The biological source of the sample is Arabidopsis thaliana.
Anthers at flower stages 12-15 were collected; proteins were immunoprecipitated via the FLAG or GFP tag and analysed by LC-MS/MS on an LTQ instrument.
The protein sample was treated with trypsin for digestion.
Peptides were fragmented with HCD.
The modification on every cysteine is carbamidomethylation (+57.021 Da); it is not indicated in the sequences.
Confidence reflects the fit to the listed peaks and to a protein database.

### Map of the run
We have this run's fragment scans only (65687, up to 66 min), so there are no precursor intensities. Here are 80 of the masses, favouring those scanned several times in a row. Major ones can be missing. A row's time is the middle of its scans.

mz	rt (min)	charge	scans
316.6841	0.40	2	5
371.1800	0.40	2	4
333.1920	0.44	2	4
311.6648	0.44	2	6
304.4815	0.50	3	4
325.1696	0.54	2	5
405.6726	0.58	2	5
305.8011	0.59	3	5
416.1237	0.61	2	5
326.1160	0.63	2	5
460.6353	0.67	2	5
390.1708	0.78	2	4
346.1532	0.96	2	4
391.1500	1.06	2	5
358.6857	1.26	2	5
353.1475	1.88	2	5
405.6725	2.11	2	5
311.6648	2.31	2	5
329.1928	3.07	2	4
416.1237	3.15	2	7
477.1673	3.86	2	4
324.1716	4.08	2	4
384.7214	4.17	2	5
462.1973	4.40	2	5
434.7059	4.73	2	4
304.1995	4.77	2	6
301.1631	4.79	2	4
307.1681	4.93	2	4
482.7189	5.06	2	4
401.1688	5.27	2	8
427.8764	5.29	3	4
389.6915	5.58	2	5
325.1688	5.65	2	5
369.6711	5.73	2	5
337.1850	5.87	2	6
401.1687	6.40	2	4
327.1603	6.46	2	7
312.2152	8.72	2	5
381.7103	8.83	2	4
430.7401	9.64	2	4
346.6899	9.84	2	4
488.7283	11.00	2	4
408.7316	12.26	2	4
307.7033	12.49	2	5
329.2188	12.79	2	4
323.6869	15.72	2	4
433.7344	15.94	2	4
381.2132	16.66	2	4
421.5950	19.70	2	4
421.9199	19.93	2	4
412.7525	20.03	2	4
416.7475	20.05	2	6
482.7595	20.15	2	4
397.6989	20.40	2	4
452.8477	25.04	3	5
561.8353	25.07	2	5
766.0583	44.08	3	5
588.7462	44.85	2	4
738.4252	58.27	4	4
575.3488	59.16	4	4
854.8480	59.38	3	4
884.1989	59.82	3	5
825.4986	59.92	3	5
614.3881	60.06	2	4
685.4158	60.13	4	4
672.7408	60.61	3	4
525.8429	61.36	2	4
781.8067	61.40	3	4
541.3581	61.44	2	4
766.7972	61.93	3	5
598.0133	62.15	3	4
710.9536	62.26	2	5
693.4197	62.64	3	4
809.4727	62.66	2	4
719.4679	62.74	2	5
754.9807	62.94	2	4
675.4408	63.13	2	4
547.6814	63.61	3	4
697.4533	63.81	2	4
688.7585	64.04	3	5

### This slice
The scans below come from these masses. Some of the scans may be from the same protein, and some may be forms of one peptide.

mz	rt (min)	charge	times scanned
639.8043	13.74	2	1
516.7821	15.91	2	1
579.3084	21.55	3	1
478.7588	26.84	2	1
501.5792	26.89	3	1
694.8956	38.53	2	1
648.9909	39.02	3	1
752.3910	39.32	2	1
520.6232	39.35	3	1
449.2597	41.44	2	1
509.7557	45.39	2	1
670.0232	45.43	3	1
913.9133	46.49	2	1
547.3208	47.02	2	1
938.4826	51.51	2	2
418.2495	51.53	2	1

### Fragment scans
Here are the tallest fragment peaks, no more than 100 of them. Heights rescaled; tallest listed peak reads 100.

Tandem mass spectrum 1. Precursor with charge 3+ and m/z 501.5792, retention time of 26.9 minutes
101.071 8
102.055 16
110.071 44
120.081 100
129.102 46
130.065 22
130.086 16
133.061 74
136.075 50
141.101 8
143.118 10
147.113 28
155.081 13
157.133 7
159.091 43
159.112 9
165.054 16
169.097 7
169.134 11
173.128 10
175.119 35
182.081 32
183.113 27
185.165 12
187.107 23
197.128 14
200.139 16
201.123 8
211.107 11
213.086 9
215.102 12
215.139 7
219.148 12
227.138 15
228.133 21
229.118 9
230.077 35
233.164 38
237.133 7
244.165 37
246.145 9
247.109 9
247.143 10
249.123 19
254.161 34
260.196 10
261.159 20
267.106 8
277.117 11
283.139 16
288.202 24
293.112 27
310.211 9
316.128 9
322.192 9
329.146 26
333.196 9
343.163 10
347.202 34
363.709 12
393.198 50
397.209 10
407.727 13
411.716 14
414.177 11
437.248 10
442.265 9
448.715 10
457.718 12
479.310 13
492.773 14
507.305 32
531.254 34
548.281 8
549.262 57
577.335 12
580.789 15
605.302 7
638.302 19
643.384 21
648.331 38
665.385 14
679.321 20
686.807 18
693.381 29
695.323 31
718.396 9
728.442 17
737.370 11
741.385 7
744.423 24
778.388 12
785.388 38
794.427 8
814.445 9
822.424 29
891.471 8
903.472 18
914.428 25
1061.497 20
Annotation: y1 at 175.119; y3 at 347.202; y5 at 549.262; y6 at 648.331; y7 at 785.388; y7²⁺ at 393.198; y8 at 914.428; y8²⁺ at 457.718; y9 at 1061.497; y9²⁺ at 531.254; y10²⁺ at 580.789; y11²⁺ at 638.302; y12²⁺ at 695.323; b2 at 228.133; b3 at 343.163; y8-H2O²⁺ at 448.715; y12-NH3²⁺ at 686.807; b2-NH3 at 211.107; a2 at 200.139; NDV internal at 329.146; FEH internal at 414.177; imm(E) at 102.055; imm(H) at 110.071; imm(F) at 120.081
What it could be: {"INDVFEHVSDATR": "99%"}
Source protein: Mitogen-activated protein kinase 8 (MPK8, Q9LM33) (or a close relative)

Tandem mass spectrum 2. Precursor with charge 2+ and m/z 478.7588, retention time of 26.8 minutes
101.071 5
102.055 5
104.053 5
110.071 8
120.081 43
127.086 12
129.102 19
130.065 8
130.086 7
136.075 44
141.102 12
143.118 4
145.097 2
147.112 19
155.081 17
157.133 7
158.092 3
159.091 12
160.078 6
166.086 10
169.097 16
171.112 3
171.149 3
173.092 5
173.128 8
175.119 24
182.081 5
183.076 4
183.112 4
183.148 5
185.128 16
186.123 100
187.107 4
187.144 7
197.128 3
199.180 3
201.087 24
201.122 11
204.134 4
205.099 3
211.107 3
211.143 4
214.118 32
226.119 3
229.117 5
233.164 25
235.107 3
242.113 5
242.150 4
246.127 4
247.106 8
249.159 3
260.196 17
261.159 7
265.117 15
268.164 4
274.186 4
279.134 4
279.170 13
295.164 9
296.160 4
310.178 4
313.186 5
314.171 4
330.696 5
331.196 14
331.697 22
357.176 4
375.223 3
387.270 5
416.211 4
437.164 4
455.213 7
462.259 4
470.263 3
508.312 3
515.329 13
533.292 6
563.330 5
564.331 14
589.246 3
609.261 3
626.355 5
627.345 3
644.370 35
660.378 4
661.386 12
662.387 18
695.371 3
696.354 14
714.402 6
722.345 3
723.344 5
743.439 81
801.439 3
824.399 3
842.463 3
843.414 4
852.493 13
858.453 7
Annotation: y1 at 147.112; y2 at 260.196; y3 at 375.223; y4 at 462.259; y5 at 533.292; y6 at 696.354; b2 at 261.159; y1-H2O at 129.102; y1-NH3 at 130.086; a2 at 233.164; imm(F) at 120.081; imm(Y) at 136.075
What it could be: {"LFYASDIK": "99%"}
Source protein: Tetratricopeptide repeat (TPR)-like superfamily protein (TRAPPC8, F4KCR0)

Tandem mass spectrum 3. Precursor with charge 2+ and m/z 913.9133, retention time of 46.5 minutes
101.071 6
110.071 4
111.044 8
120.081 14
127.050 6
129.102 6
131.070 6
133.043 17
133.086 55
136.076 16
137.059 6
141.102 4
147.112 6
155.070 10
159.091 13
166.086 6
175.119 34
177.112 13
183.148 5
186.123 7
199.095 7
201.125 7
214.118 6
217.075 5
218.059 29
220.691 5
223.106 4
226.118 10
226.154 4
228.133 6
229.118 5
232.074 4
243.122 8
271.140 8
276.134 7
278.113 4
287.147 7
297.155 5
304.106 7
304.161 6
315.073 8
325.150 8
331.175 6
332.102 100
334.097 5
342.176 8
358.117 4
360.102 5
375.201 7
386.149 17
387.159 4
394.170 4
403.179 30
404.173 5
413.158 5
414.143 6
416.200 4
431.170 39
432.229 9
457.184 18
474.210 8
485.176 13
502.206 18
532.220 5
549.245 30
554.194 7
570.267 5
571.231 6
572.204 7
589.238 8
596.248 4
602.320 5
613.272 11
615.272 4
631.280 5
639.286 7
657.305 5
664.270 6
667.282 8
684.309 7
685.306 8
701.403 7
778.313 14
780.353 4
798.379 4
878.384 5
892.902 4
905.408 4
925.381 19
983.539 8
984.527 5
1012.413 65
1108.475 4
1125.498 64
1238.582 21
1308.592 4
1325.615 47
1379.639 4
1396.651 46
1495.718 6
Annotation: y1 at 175.119; y2 at 304.161; y4 at 549.245; y5 at 664.270; y6 at 778.313; y7 at 925.381; y8 at 1012.413; y9 at 1125.498; y10 at 1238.582; y11 at 1325.615; y12 at 1396.651; y13 at 1495.718; b2 at 218.059; b3 at 332.102; b4 at 431.170; b5 at 502.206; b6 at 589.238; y4-NH3 at 532.220; y9-NH3 at 1108.475; y11-NH3 at 1308.592; b3-NH3 at 315.073; b4-H2O at 413.158; b4-NH3 at 414.143; b5-NH3 at 485.176; b6-H2O at 571.231; b7-H2O at 684.309; b8-NH3 at 798.379; a1 at 133.043; a3 at 304.106; a5 at 474.210; NV-CO internal at 186.123; SI internal at 201.125; NV internal at 214.118; GNV internal at 271.140; GNVA internal at 342.176; imm(F) at 120.081
What it could be: {"CGNVASILSFNDNMER": "99%"}
Source protein: Phytochrome-associated serine/threonine-protein phosphatase 1 (FYPP1, Q9SX52) (or a close relative)

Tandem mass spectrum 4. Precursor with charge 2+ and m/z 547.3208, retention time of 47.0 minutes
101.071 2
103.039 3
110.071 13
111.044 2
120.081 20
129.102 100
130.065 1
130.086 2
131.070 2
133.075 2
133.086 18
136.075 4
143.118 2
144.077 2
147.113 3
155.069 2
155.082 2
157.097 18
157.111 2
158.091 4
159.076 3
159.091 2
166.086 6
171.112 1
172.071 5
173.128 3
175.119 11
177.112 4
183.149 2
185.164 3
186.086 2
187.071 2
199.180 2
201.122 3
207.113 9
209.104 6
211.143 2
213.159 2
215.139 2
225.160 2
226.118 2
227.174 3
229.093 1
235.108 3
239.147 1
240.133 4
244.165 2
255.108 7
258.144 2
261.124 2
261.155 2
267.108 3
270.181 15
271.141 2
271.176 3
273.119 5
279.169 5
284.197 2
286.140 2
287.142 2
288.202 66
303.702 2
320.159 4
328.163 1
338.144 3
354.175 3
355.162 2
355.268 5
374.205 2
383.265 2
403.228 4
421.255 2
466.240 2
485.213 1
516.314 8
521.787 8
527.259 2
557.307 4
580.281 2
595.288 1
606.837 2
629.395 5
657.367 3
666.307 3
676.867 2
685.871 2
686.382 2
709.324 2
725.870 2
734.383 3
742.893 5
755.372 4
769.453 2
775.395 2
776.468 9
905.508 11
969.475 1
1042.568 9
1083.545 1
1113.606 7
Annotation: none made
What it could be: unknown
Part of the spectrum fits: GVNGTVAHEFIIDLR/3 at m/z 547.63, with b2 at 157.097; y1 at 175.119; b3 at 271.141; y2 at 288.202; b4 at 328.163; y3 at 403.228; y4 at 516.314; y5 at 629.395; y6 at 776.468; y7 at 905.508; y8 at 1042.568; y9 at 1113.606

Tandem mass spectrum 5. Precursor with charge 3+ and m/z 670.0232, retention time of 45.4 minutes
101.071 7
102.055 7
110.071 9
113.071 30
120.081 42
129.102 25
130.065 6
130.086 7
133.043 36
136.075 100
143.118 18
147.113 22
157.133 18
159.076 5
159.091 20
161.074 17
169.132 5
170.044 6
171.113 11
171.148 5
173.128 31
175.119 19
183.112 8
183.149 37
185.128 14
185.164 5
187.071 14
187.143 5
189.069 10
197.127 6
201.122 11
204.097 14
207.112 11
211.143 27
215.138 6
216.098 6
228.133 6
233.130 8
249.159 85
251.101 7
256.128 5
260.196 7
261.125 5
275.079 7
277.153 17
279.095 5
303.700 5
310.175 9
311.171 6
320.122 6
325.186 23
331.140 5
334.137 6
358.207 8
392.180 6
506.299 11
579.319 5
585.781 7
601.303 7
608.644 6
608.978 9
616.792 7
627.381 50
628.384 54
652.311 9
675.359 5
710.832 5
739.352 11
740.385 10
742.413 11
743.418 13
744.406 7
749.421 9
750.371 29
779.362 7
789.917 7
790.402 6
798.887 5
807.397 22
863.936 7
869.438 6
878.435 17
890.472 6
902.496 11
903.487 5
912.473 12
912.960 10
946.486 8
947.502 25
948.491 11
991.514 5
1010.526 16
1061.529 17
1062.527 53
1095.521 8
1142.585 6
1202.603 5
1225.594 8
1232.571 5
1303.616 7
Annotation: y1 at 175.119; y5 at 579.319; y6 at 739.352; y9 at 1095.521; y10 at 1232.571; y10²⁺ at 616.792; y11 at 1303.616; y11²⁺ at 652.311; y13²⁺ at 750.371; y14²⁺ at 807.397; y15²⁺ at 863.936; y16³⁺ at 608.644; b2 at 185.128; y14-NH3²⁺ at 798.887; a2 at 157.133; imm(Q) at 101.071; imm(H) at 110.071; imm(F) at 120.081; imm(C(cam)) at 133.043; y16³⁺ iso1 at 608.978
What it could be: {"LAPLNPVAHDQICSGLFR": "99%"}
Source protein: THO complex subunit 2 (THO2, F4IAT2)

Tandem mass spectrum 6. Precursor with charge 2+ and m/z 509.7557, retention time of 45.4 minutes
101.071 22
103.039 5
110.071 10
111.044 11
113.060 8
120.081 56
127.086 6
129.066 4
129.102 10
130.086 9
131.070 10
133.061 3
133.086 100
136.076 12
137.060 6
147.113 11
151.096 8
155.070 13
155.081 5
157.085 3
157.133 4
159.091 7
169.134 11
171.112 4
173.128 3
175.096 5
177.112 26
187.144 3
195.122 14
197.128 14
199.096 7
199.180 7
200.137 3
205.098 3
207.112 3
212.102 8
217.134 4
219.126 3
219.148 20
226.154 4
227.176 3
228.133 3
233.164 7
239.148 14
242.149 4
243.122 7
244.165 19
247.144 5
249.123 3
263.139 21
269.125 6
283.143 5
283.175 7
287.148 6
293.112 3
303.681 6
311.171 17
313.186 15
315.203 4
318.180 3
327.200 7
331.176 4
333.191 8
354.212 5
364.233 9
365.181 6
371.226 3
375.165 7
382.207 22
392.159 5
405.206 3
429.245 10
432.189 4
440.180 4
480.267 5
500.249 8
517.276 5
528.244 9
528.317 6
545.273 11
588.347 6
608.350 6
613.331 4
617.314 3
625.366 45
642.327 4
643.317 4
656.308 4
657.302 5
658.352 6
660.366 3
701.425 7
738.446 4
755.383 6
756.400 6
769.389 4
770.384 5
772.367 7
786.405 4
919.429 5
Annotation: y1 at 147.113; y2 at 333.191; y3 at 480.267; y4 at 643.317; y5 at 772.367; y6 at 919.429; b2 at 247.144; y1-H2O at 129.102; y1-NH3 at 130.086; a2 at 219.148; imm(F) at 120.081; imm(Y) at 136.076; imm(W) at 159.091
What it could be: {"VFEYFWK": "99%"}
Source protein: Cryptochrome DASH, chloroplastic/mitochondrial (CRYD, Q84KJ5)

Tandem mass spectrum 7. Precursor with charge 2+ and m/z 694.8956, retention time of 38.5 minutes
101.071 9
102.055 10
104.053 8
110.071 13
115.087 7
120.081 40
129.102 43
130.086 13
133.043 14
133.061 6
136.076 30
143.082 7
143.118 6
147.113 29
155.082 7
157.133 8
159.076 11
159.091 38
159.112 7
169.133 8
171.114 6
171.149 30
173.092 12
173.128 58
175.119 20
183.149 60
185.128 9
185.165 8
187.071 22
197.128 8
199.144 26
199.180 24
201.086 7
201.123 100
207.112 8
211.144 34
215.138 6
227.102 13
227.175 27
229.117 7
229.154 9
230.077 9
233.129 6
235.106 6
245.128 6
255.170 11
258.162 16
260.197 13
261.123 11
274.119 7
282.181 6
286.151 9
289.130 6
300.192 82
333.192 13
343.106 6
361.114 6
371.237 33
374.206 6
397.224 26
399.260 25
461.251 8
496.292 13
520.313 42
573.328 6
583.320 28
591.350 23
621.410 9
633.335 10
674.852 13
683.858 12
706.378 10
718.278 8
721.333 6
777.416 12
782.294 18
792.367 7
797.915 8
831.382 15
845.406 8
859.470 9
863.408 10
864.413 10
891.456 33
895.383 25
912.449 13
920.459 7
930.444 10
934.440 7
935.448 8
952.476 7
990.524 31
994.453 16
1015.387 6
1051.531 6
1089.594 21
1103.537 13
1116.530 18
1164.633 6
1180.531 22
Annotation: y1 at 147.113; y2 at 260.197; y4 at 520.313; y5 at 591.350; y6 at 706.378; y7 at 777.416; y8 at 891.456; y9 at 990.524; y10 at 1089.594; b2 at 201.123; b3 at 300.192; b4 at 399.260; y1-H2O at 129.102; y1-NH3 at 130.086; b3-H2O at 282.181; a2 at 173.128; PYI internal at 374.206; imm(Y) at 136.076
What it could be: {"SLVVVNADAPYIK": "99%"}
Source protein: THO complex subunit 2 (THO2, F4IAT2)

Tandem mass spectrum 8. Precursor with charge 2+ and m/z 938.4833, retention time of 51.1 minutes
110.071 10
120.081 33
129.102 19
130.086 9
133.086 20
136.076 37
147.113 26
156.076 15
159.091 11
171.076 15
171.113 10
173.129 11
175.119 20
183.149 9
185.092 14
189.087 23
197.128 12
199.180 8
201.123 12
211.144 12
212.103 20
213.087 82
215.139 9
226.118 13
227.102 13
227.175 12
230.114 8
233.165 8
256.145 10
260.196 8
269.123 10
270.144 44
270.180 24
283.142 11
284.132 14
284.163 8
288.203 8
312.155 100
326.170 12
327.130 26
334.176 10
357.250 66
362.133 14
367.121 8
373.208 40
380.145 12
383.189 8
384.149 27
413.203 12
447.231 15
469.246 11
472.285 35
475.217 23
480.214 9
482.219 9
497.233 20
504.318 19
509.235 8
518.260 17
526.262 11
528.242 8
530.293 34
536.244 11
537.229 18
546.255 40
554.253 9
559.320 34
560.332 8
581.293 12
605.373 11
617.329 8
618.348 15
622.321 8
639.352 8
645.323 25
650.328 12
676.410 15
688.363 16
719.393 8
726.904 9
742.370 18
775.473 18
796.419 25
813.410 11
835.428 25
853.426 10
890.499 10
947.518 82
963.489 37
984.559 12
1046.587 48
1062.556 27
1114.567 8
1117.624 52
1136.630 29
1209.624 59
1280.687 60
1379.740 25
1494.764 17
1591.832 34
Annotation: y1 at 175.119; y2 at 288.203; y4 at 472.285; y5 at 559.320; y6 at 688.363; y7 at 835.428; y8 at 963.489; y9 at 1062.556; y10 at 1209.624; y12 at 1379.740; y13 at 1494.764; y15²⁺ at 853.426; b2 at 171.113; b5 at 497.233; b6 at 554.253; b5-NH3 at 480.214; b6-H2O at 536.244; b6-NH3 at 537.229; a6 at 526.262; GPN internal at 269.123; PND internal at 327.130; GPND internal at 384.149; imm(F) at 120.081
What it could be: {"LGPNDGIFVQFESPSLR": "99%"}
Source protein: TPR3 (At1g04190, A0A178WLS7)

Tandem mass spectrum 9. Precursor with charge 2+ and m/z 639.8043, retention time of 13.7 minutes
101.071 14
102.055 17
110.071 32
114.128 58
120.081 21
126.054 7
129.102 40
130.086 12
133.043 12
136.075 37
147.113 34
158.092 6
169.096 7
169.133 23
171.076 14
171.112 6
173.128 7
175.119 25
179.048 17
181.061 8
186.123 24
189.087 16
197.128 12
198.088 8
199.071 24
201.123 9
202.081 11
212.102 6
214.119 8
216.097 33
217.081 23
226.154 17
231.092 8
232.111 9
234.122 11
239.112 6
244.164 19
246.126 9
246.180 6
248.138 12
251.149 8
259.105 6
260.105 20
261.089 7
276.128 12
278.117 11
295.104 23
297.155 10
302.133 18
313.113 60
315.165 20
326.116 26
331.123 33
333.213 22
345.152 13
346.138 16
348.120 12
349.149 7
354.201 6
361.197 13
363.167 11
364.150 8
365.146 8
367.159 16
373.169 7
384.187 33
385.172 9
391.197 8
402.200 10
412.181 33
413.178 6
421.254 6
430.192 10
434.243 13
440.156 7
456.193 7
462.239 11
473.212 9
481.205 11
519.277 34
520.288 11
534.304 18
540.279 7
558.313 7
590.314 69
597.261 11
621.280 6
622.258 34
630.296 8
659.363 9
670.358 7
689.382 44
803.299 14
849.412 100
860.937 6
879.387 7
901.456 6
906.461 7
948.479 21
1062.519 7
Annotation: y1 at 147.113; y2 at 246.180; y3 at 333.213; y5 at 519.277; y6 at 590.314; y7 at 689.382; y8 at 849.412; y9 at 948.479; y10 at 1062.519; b2 at 217.081; b3 at 331.123; b4 at 430.192; y1-H2O at 129.102; y1-NH3 at 130.086; b2-H2O at 199.071; b3-H2O at 313.113; b4-H2O at 412.181; a1 at 102.055; a2 at 189.087; a4 at 402.200; GESV internal at 373.169; imm(C(cam)) at 133.043
What it could be: {"ESNVCVAGESVK": "99%"}
Source protein: Tetratricopeptide repeat (TPR)-like superfamily protein (TRAPPC8, F4KCR0)

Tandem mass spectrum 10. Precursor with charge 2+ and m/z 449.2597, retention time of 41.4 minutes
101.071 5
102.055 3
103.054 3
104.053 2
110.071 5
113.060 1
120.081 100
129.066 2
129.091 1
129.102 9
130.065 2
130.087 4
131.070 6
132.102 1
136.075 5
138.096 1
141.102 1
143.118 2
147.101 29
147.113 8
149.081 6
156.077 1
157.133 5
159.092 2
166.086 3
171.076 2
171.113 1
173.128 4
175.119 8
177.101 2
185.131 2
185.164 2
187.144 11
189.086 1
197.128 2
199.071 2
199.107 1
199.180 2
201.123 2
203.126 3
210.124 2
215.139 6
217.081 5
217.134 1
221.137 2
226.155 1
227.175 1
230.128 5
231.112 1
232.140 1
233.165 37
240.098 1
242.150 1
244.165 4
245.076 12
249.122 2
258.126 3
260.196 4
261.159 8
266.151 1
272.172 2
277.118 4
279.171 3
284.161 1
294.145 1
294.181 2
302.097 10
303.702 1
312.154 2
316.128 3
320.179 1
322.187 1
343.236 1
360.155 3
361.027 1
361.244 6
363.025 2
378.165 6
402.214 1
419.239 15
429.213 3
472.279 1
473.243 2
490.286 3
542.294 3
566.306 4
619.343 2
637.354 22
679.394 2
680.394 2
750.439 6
Annotation: y1 at 147.113; y2 at 260.196; y3 at 361.244; y4 at 490.286; y5 at 637.354; y6 at 750.439; b2 at 261.159; y1-H2O at 129.102; y1-NH3 at 130.087; y3-H2O at 343.236; y4-H2O at 472.279; y5-H2O at 619.343; a2 at 233.165; TL-CO internal at 187.144; TL-H2O internal at 197.128; TL internal at 215.139; FE-CO internal at 249.122; FE internal at 277.118; FET-H2O internal at 360.155; FET internal at 378.165; imm(E) at 102.055; imm(F) at 120.081
What it could be: {"FLFETLK": "95%"}
Source protein: THO complex subunit 2 (THO2, F4IAT2)

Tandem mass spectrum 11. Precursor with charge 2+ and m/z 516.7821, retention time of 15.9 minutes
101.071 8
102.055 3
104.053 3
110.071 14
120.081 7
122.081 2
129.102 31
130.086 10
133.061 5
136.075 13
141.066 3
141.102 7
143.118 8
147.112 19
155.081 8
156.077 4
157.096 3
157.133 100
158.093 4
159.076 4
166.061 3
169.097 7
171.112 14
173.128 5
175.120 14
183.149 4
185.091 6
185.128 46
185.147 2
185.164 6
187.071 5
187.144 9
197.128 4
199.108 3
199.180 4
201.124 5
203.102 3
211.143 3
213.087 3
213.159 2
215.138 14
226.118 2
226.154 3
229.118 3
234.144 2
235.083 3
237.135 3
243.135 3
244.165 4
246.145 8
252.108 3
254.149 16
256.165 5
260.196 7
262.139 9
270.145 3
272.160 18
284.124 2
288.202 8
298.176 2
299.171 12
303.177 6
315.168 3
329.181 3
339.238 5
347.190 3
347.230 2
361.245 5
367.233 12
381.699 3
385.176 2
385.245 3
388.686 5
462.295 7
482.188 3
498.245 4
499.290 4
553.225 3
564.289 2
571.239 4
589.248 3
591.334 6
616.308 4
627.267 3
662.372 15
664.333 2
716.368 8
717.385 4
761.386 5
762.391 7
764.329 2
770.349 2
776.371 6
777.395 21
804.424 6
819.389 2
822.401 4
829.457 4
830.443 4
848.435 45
Annotation: y1 at 147.112; y2 at 260.196; y3 at 361.245; y4 at 462.295; y5 at 591.334; y6 at 662.372; y7 at 777.395; y8 at 848.435; b2 at 185.128; b3 at 256.165; y1-H2O at 129.102; y1-NH3 at 130.086; a2 at 157.133; imm(E) at 102.055
What it could be: {"ALADAETTIK": "99%"}
Source protein: TPR3 (At1g04190, A0A178WLS7)

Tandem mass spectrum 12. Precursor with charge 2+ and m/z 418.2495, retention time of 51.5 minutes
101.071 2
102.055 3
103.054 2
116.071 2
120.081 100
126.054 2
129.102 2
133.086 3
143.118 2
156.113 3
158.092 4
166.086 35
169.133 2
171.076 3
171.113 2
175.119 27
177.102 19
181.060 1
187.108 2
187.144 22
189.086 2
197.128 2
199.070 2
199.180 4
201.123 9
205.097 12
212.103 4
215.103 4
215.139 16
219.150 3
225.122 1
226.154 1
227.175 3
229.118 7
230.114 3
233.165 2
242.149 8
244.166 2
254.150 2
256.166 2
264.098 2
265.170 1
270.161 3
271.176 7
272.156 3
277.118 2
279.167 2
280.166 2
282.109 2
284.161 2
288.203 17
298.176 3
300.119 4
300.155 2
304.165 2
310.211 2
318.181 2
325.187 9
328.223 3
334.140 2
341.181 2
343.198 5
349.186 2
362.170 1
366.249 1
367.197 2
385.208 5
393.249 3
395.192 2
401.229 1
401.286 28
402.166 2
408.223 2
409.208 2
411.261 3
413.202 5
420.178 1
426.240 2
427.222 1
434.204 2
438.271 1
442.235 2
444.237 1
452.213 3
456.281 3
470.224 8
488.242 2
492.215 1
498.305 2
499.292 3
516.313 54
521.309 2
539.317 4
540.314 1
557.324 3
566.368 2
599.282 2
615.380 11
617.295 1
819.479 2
Annotation: y1 at 166.086; y2 at 279.167; b2 at 215.139; b3 at 328.223; b4 at 456.281; b5 at 557.324; b2-H2O at 197.128; b3-H2O at 310.211; b4-H2O at 438.271; b5-H2O at 539.317; a2 at 187.144; IQT-H2O internal at 325.187; IQT internal at 343.198; imm(Q) at 101.071; imm(F) at 120.081
What it could be: {"TIIQTLF": "30%", "TLIQTLF": "30%", "TLLQTLF": "30%"}
Mass alone cannot separate the I and L versions.
Source protein: Photosystem I chlorophyll a/b-binding protein 5, chloroplastic (LHCA5, Q9C639) (or a close relative)

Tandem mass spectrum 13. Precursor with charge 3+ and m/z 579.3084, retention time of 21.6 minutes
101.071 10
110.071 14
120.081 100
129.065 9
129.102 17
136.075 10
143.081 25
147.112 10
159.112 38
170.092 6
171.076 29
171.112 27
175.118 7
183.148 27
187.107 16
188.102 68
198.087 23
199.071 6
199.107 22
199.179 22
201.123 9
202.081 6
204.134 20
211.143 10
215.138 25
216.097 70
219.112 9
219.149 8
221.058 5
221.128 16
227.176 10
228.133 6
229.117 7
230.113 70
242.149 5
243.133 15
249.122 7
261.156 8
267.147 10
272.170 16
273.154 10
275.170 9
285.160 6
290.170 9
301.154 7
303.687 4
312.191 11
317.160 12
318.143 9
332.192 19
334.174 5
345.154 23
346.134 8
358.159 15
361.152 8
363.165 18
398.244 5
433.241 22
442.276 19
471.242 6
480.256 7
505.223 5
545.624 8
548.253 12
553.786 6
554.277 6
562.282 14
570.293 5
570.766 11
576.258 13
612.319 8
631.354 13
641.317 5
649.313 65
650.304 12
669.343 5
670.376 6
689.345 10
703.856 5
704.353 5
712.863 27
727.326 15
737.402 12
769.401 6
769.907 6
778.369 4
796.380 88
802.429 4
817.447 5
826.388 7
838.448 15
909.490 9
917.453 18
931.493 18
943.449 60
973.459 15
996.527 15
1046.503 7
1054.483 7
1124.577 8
Annotation: y1 at 175.118; y2 at 272.170; y4 at 442.276; y5²⁺ at 290.170; y7 at 737.402; y8 at 838.448; y9 at 909.490; y10 at 996.527; y11 at 1124.577; y12²⁺ at 612.319; y14²⁺ at 669.343; y15²⁺ at 712.863; y16²⁺ at 769.401; y17³⁺ at 545.624; b2 at 199.107; b3 at 312.191; y11-H2O²⁺ at 553.786; y11-NH3²⁺ at 554.277; y15-H2O²⁺ at 703.856; y15-NH3²⁺ at 704.353; a2 at 171.112; imm(Q) at 101.071; imm(H) at 110.071; y16²⁺ iso1 at 769.907
What it could be: {"TPISGGVQSATSAHGLPR": "99%"}
Source protein: hypothetical protein (AT9943_LOCUS3624, A0A7G2DZW6)

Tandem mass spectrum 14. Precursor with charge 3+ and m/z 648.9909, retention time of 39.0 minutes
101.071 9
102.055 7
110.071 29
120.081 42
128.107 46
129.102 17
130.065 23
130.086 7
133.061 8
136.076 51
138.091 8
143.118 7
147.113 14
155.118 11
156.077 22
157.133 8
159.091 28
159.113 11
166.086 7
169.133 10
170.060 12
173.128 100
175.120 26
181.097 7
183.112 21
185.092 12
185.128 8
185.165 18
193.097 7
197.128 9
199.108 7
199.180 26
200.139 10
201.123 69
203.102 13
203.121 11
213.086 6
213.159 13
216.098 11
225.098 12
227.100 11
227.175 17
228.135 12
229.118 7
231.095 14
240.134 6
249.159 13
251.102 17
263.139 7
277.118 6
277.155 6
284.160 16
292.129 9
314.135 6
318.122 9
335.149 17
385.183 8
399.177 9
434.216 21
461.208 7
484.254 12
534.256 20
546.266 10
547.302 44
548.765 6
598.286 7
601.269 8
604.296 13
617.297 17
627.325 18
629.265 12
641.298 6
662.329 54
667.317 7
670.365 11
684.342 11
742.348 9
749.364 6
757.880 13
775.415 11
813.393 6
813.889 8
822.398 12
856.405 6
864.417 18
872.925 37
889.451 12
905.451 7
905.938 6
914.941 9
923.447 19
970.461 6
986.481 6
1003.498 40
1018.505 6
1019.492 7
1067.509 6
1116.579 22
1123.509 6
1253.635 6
Annotation: y1 at 175.120; y2 at 335.149; y3 at 434.216; y4 at 547.302; y5 at 662.329; y6 at 775.415; y7 at 889.451; y8 at 1003.498; y9 at 1116.579; y10 at 1253.635; y10²⁺ at 627.325; y11²⁺ at 684.342; y12²⁺ at 757.880; y13²⁺ at 822.398; y14²⁺ at 872.925; y15²⁺ at 923.447; b2 at 201.123; y2-NH3 at 318.122; y8-NH3 at 986.481; y12-NH3²⁺ at 749.364; y13-H2O²⁺ at 813.393; y13-NH3²⁺ at 813.889; y14-NH3²⁺ at 864.417; y15-NH3²⁺ at 914.941; b2-H2O at 183.112; b3-H2O at 284.160; a2 at 173.128; TT-H2O internal at 185.092; LV-CO internal at 185.165; IN-CO internal at 200.139; TT internal at 203.102; TE-H2O internal at 213.086; LV internal at 213.159; IN internal at 228.135; LD internal at 229.118; TE internal at 231.095; EF internal at 277.118; FNH internal at 399.177; imm(E) at 102.055; imm(H) at 110.071; imm(F) at 120.081
What it could be: {"VTTEFNHINNLDLVCR": "99%"}
Source protein: Phytochrome-associated serine/threonine-protein phosphatase 1 (FYPP1, Q9SX52)

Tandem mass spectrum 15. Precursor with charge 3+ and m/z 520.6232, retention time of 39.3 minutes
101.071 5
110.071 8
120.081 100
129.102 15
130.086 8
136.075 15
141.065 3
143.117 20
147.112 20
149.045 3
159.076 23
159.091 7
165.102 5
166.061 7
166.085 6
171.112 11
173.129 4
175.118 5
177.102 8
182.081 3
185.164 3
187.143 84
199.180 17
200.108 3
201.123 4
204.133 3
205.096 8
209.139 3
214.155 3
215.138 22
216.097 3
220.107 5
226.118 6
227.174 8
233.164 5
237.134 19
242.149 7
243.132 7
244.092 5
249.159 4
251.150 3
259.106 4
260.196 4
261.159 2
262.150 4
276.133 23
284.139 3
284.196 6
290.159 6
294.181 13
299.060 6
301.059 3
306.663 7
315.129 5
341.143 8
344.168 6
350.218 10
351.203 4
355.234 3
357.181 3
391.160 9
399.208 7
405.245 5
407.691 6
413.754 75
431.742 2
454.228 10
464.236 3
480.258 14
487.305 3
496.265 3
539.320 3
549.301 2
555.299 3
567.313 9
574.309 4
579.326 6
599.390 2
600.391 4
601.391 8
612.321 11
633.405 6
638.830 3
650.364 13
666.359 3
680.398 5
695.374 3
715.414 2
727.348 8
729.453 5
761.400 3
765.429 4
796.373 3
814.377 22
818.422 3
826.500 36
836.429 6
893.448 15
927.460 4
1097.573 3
Annotation: y1 at 175.118; y2 at 262.150; y4 at 487.305; y6 at 715.414; y7²⁺ at 431.742; y8²⁺ at 496.265; y10²⁺ at 574.309; y11²⁺ at 638.830; y12²⁺ at 695.374; b2 at 171.112; b3 at 284.196; a2 at 143.117; imm(F) at 120.081
What it could be: {"AVLEGVEFLDKPSR": "90%"}
Source protein: THO complex subunit 2 (THO2, F4IAT2)

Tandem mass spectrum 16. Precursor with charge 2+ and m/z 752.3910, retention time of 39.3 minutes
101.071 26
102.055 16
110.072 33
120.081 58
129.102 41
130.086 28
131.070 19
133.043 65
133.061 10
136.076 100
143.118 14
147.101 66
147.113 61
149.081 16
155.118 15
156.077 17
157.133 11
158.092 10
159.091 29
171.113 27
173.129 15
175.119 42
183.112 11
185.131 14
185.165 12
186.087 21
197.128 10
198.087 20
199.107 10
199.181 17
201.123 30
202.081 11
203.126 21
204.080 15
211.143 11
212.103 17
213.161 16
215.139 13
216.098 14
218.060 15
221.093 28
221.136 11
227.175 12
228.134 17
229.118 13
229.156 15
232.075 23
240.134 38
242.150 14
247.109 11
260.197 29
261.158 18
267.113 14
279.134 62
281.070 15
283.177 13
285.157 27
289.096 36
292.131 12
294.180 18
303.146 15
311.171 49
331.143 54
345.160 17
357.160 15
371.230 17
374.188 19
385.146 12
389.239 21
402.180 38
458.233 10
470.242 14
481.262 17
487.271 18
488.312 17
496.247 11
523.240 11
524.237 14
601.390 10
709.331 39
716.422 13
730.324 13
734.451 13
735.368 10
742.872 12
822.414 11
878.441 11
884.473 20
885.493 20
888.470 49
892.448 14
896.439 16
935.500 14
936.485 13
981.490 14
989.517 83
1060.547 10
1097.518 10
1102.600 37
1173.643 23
Annotation: y1 at 147.113; y2 at 260.197; y3 at 389.239; y4 at 488.312; y5 at 601.390; y6 at 716.422; y8 at 888.470; y9 at 989.517; y10 at 1102.600; y11 at 1173.643; b2 at 171.113; b3 at 331.143; b4 at 402.180; y1-H2O at 129.102; y1-NH3 at 130.086; y3-H2O at 371.230; a2 at 143.118; a3 at 303.146; a4 at 374.188; GCA internal at 289.096; CAL internal at 345.160; imm(E) at 102.055; imm(C(cam)) at 133.043
What it could be: {"LGCALTGDDIVEIK": "99%"}
Source protein: Tetratricopeptide repeat (TPR)-like superfamily protein (TRAPPC8, F4KCR0)

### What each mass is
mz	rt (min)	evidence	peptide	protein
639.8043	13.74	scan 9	ESNVCVAGESVK	TRAPPC8
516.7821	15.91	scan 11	ALADAETTIK	TPR3 (A0A178WLS7)
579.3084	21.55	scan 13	TPISGGVQSATSAHGLPR	hypothetical protein (A0A7G2DZW6)
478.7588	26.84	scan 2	LFYASDIK	TRAPPC8
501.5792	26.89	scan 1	INDVFEHVSDATR	MPK8 (or a close relative)
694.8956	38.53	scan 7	SLVVVNADAPYIK	THO2
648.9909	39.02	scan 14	VTTEFNHINNLDLVCR	FYPP1
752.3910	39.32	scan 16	LGCALTGDDIVEIK	TRAPPC8
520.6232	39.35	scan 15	AVLEGVEFLDKPSR	THO2
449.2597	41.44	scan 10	FLFETLK	THO2
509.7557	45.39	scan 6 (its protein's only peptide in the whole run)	VFEYFWK	CRYD (rests on one peptide)
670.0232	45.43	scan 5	LAPLNPVAHDQICSGLFR	THO2
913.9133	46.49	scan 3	CGNVASILSFNDNMER	FYPP1 (or a close relative)
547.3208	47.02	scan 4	not assigned	-
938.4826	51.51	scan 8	LGPNDGIFVQFESPSLR	TPR3 (A0A178WLS7)
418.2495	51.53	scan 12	TIIQTLF (I or L uncertain)	LHCA5 (or a close relative)

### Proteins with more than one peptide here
- Scans 2, 9 and 16: 3 peptides of Tetratricopeptide repeat (TPR)-like superfamily protein (TRAPPC8, F4KCR0). These scans cover residues 74-81, 255-268 and 636-647 of its 1272 residues.
- Scans 3 and 14: 2 peptides of Phytochrome-associated serine/threonine-protein phosphatase 1 (FYPP1, Q9SX52). These scans cover residues 217-232 and 263-278 of its 303 residues. 1 of the peptides could also come from a close relative.
- Scans 5, 7, 10 and 15: 4 peptides of THO complex subunit 2 (THO2, F4IAT2). These scans cover residues 57-70, 377-394, 777-789 and 1084-1090 of its 1823 residues.
- Scans 8 and 11: 2 peptides of TPR3 (At1g04190, A0A178WLS7). These scans cover residues 68-77 and 271-287 of its 328 residues.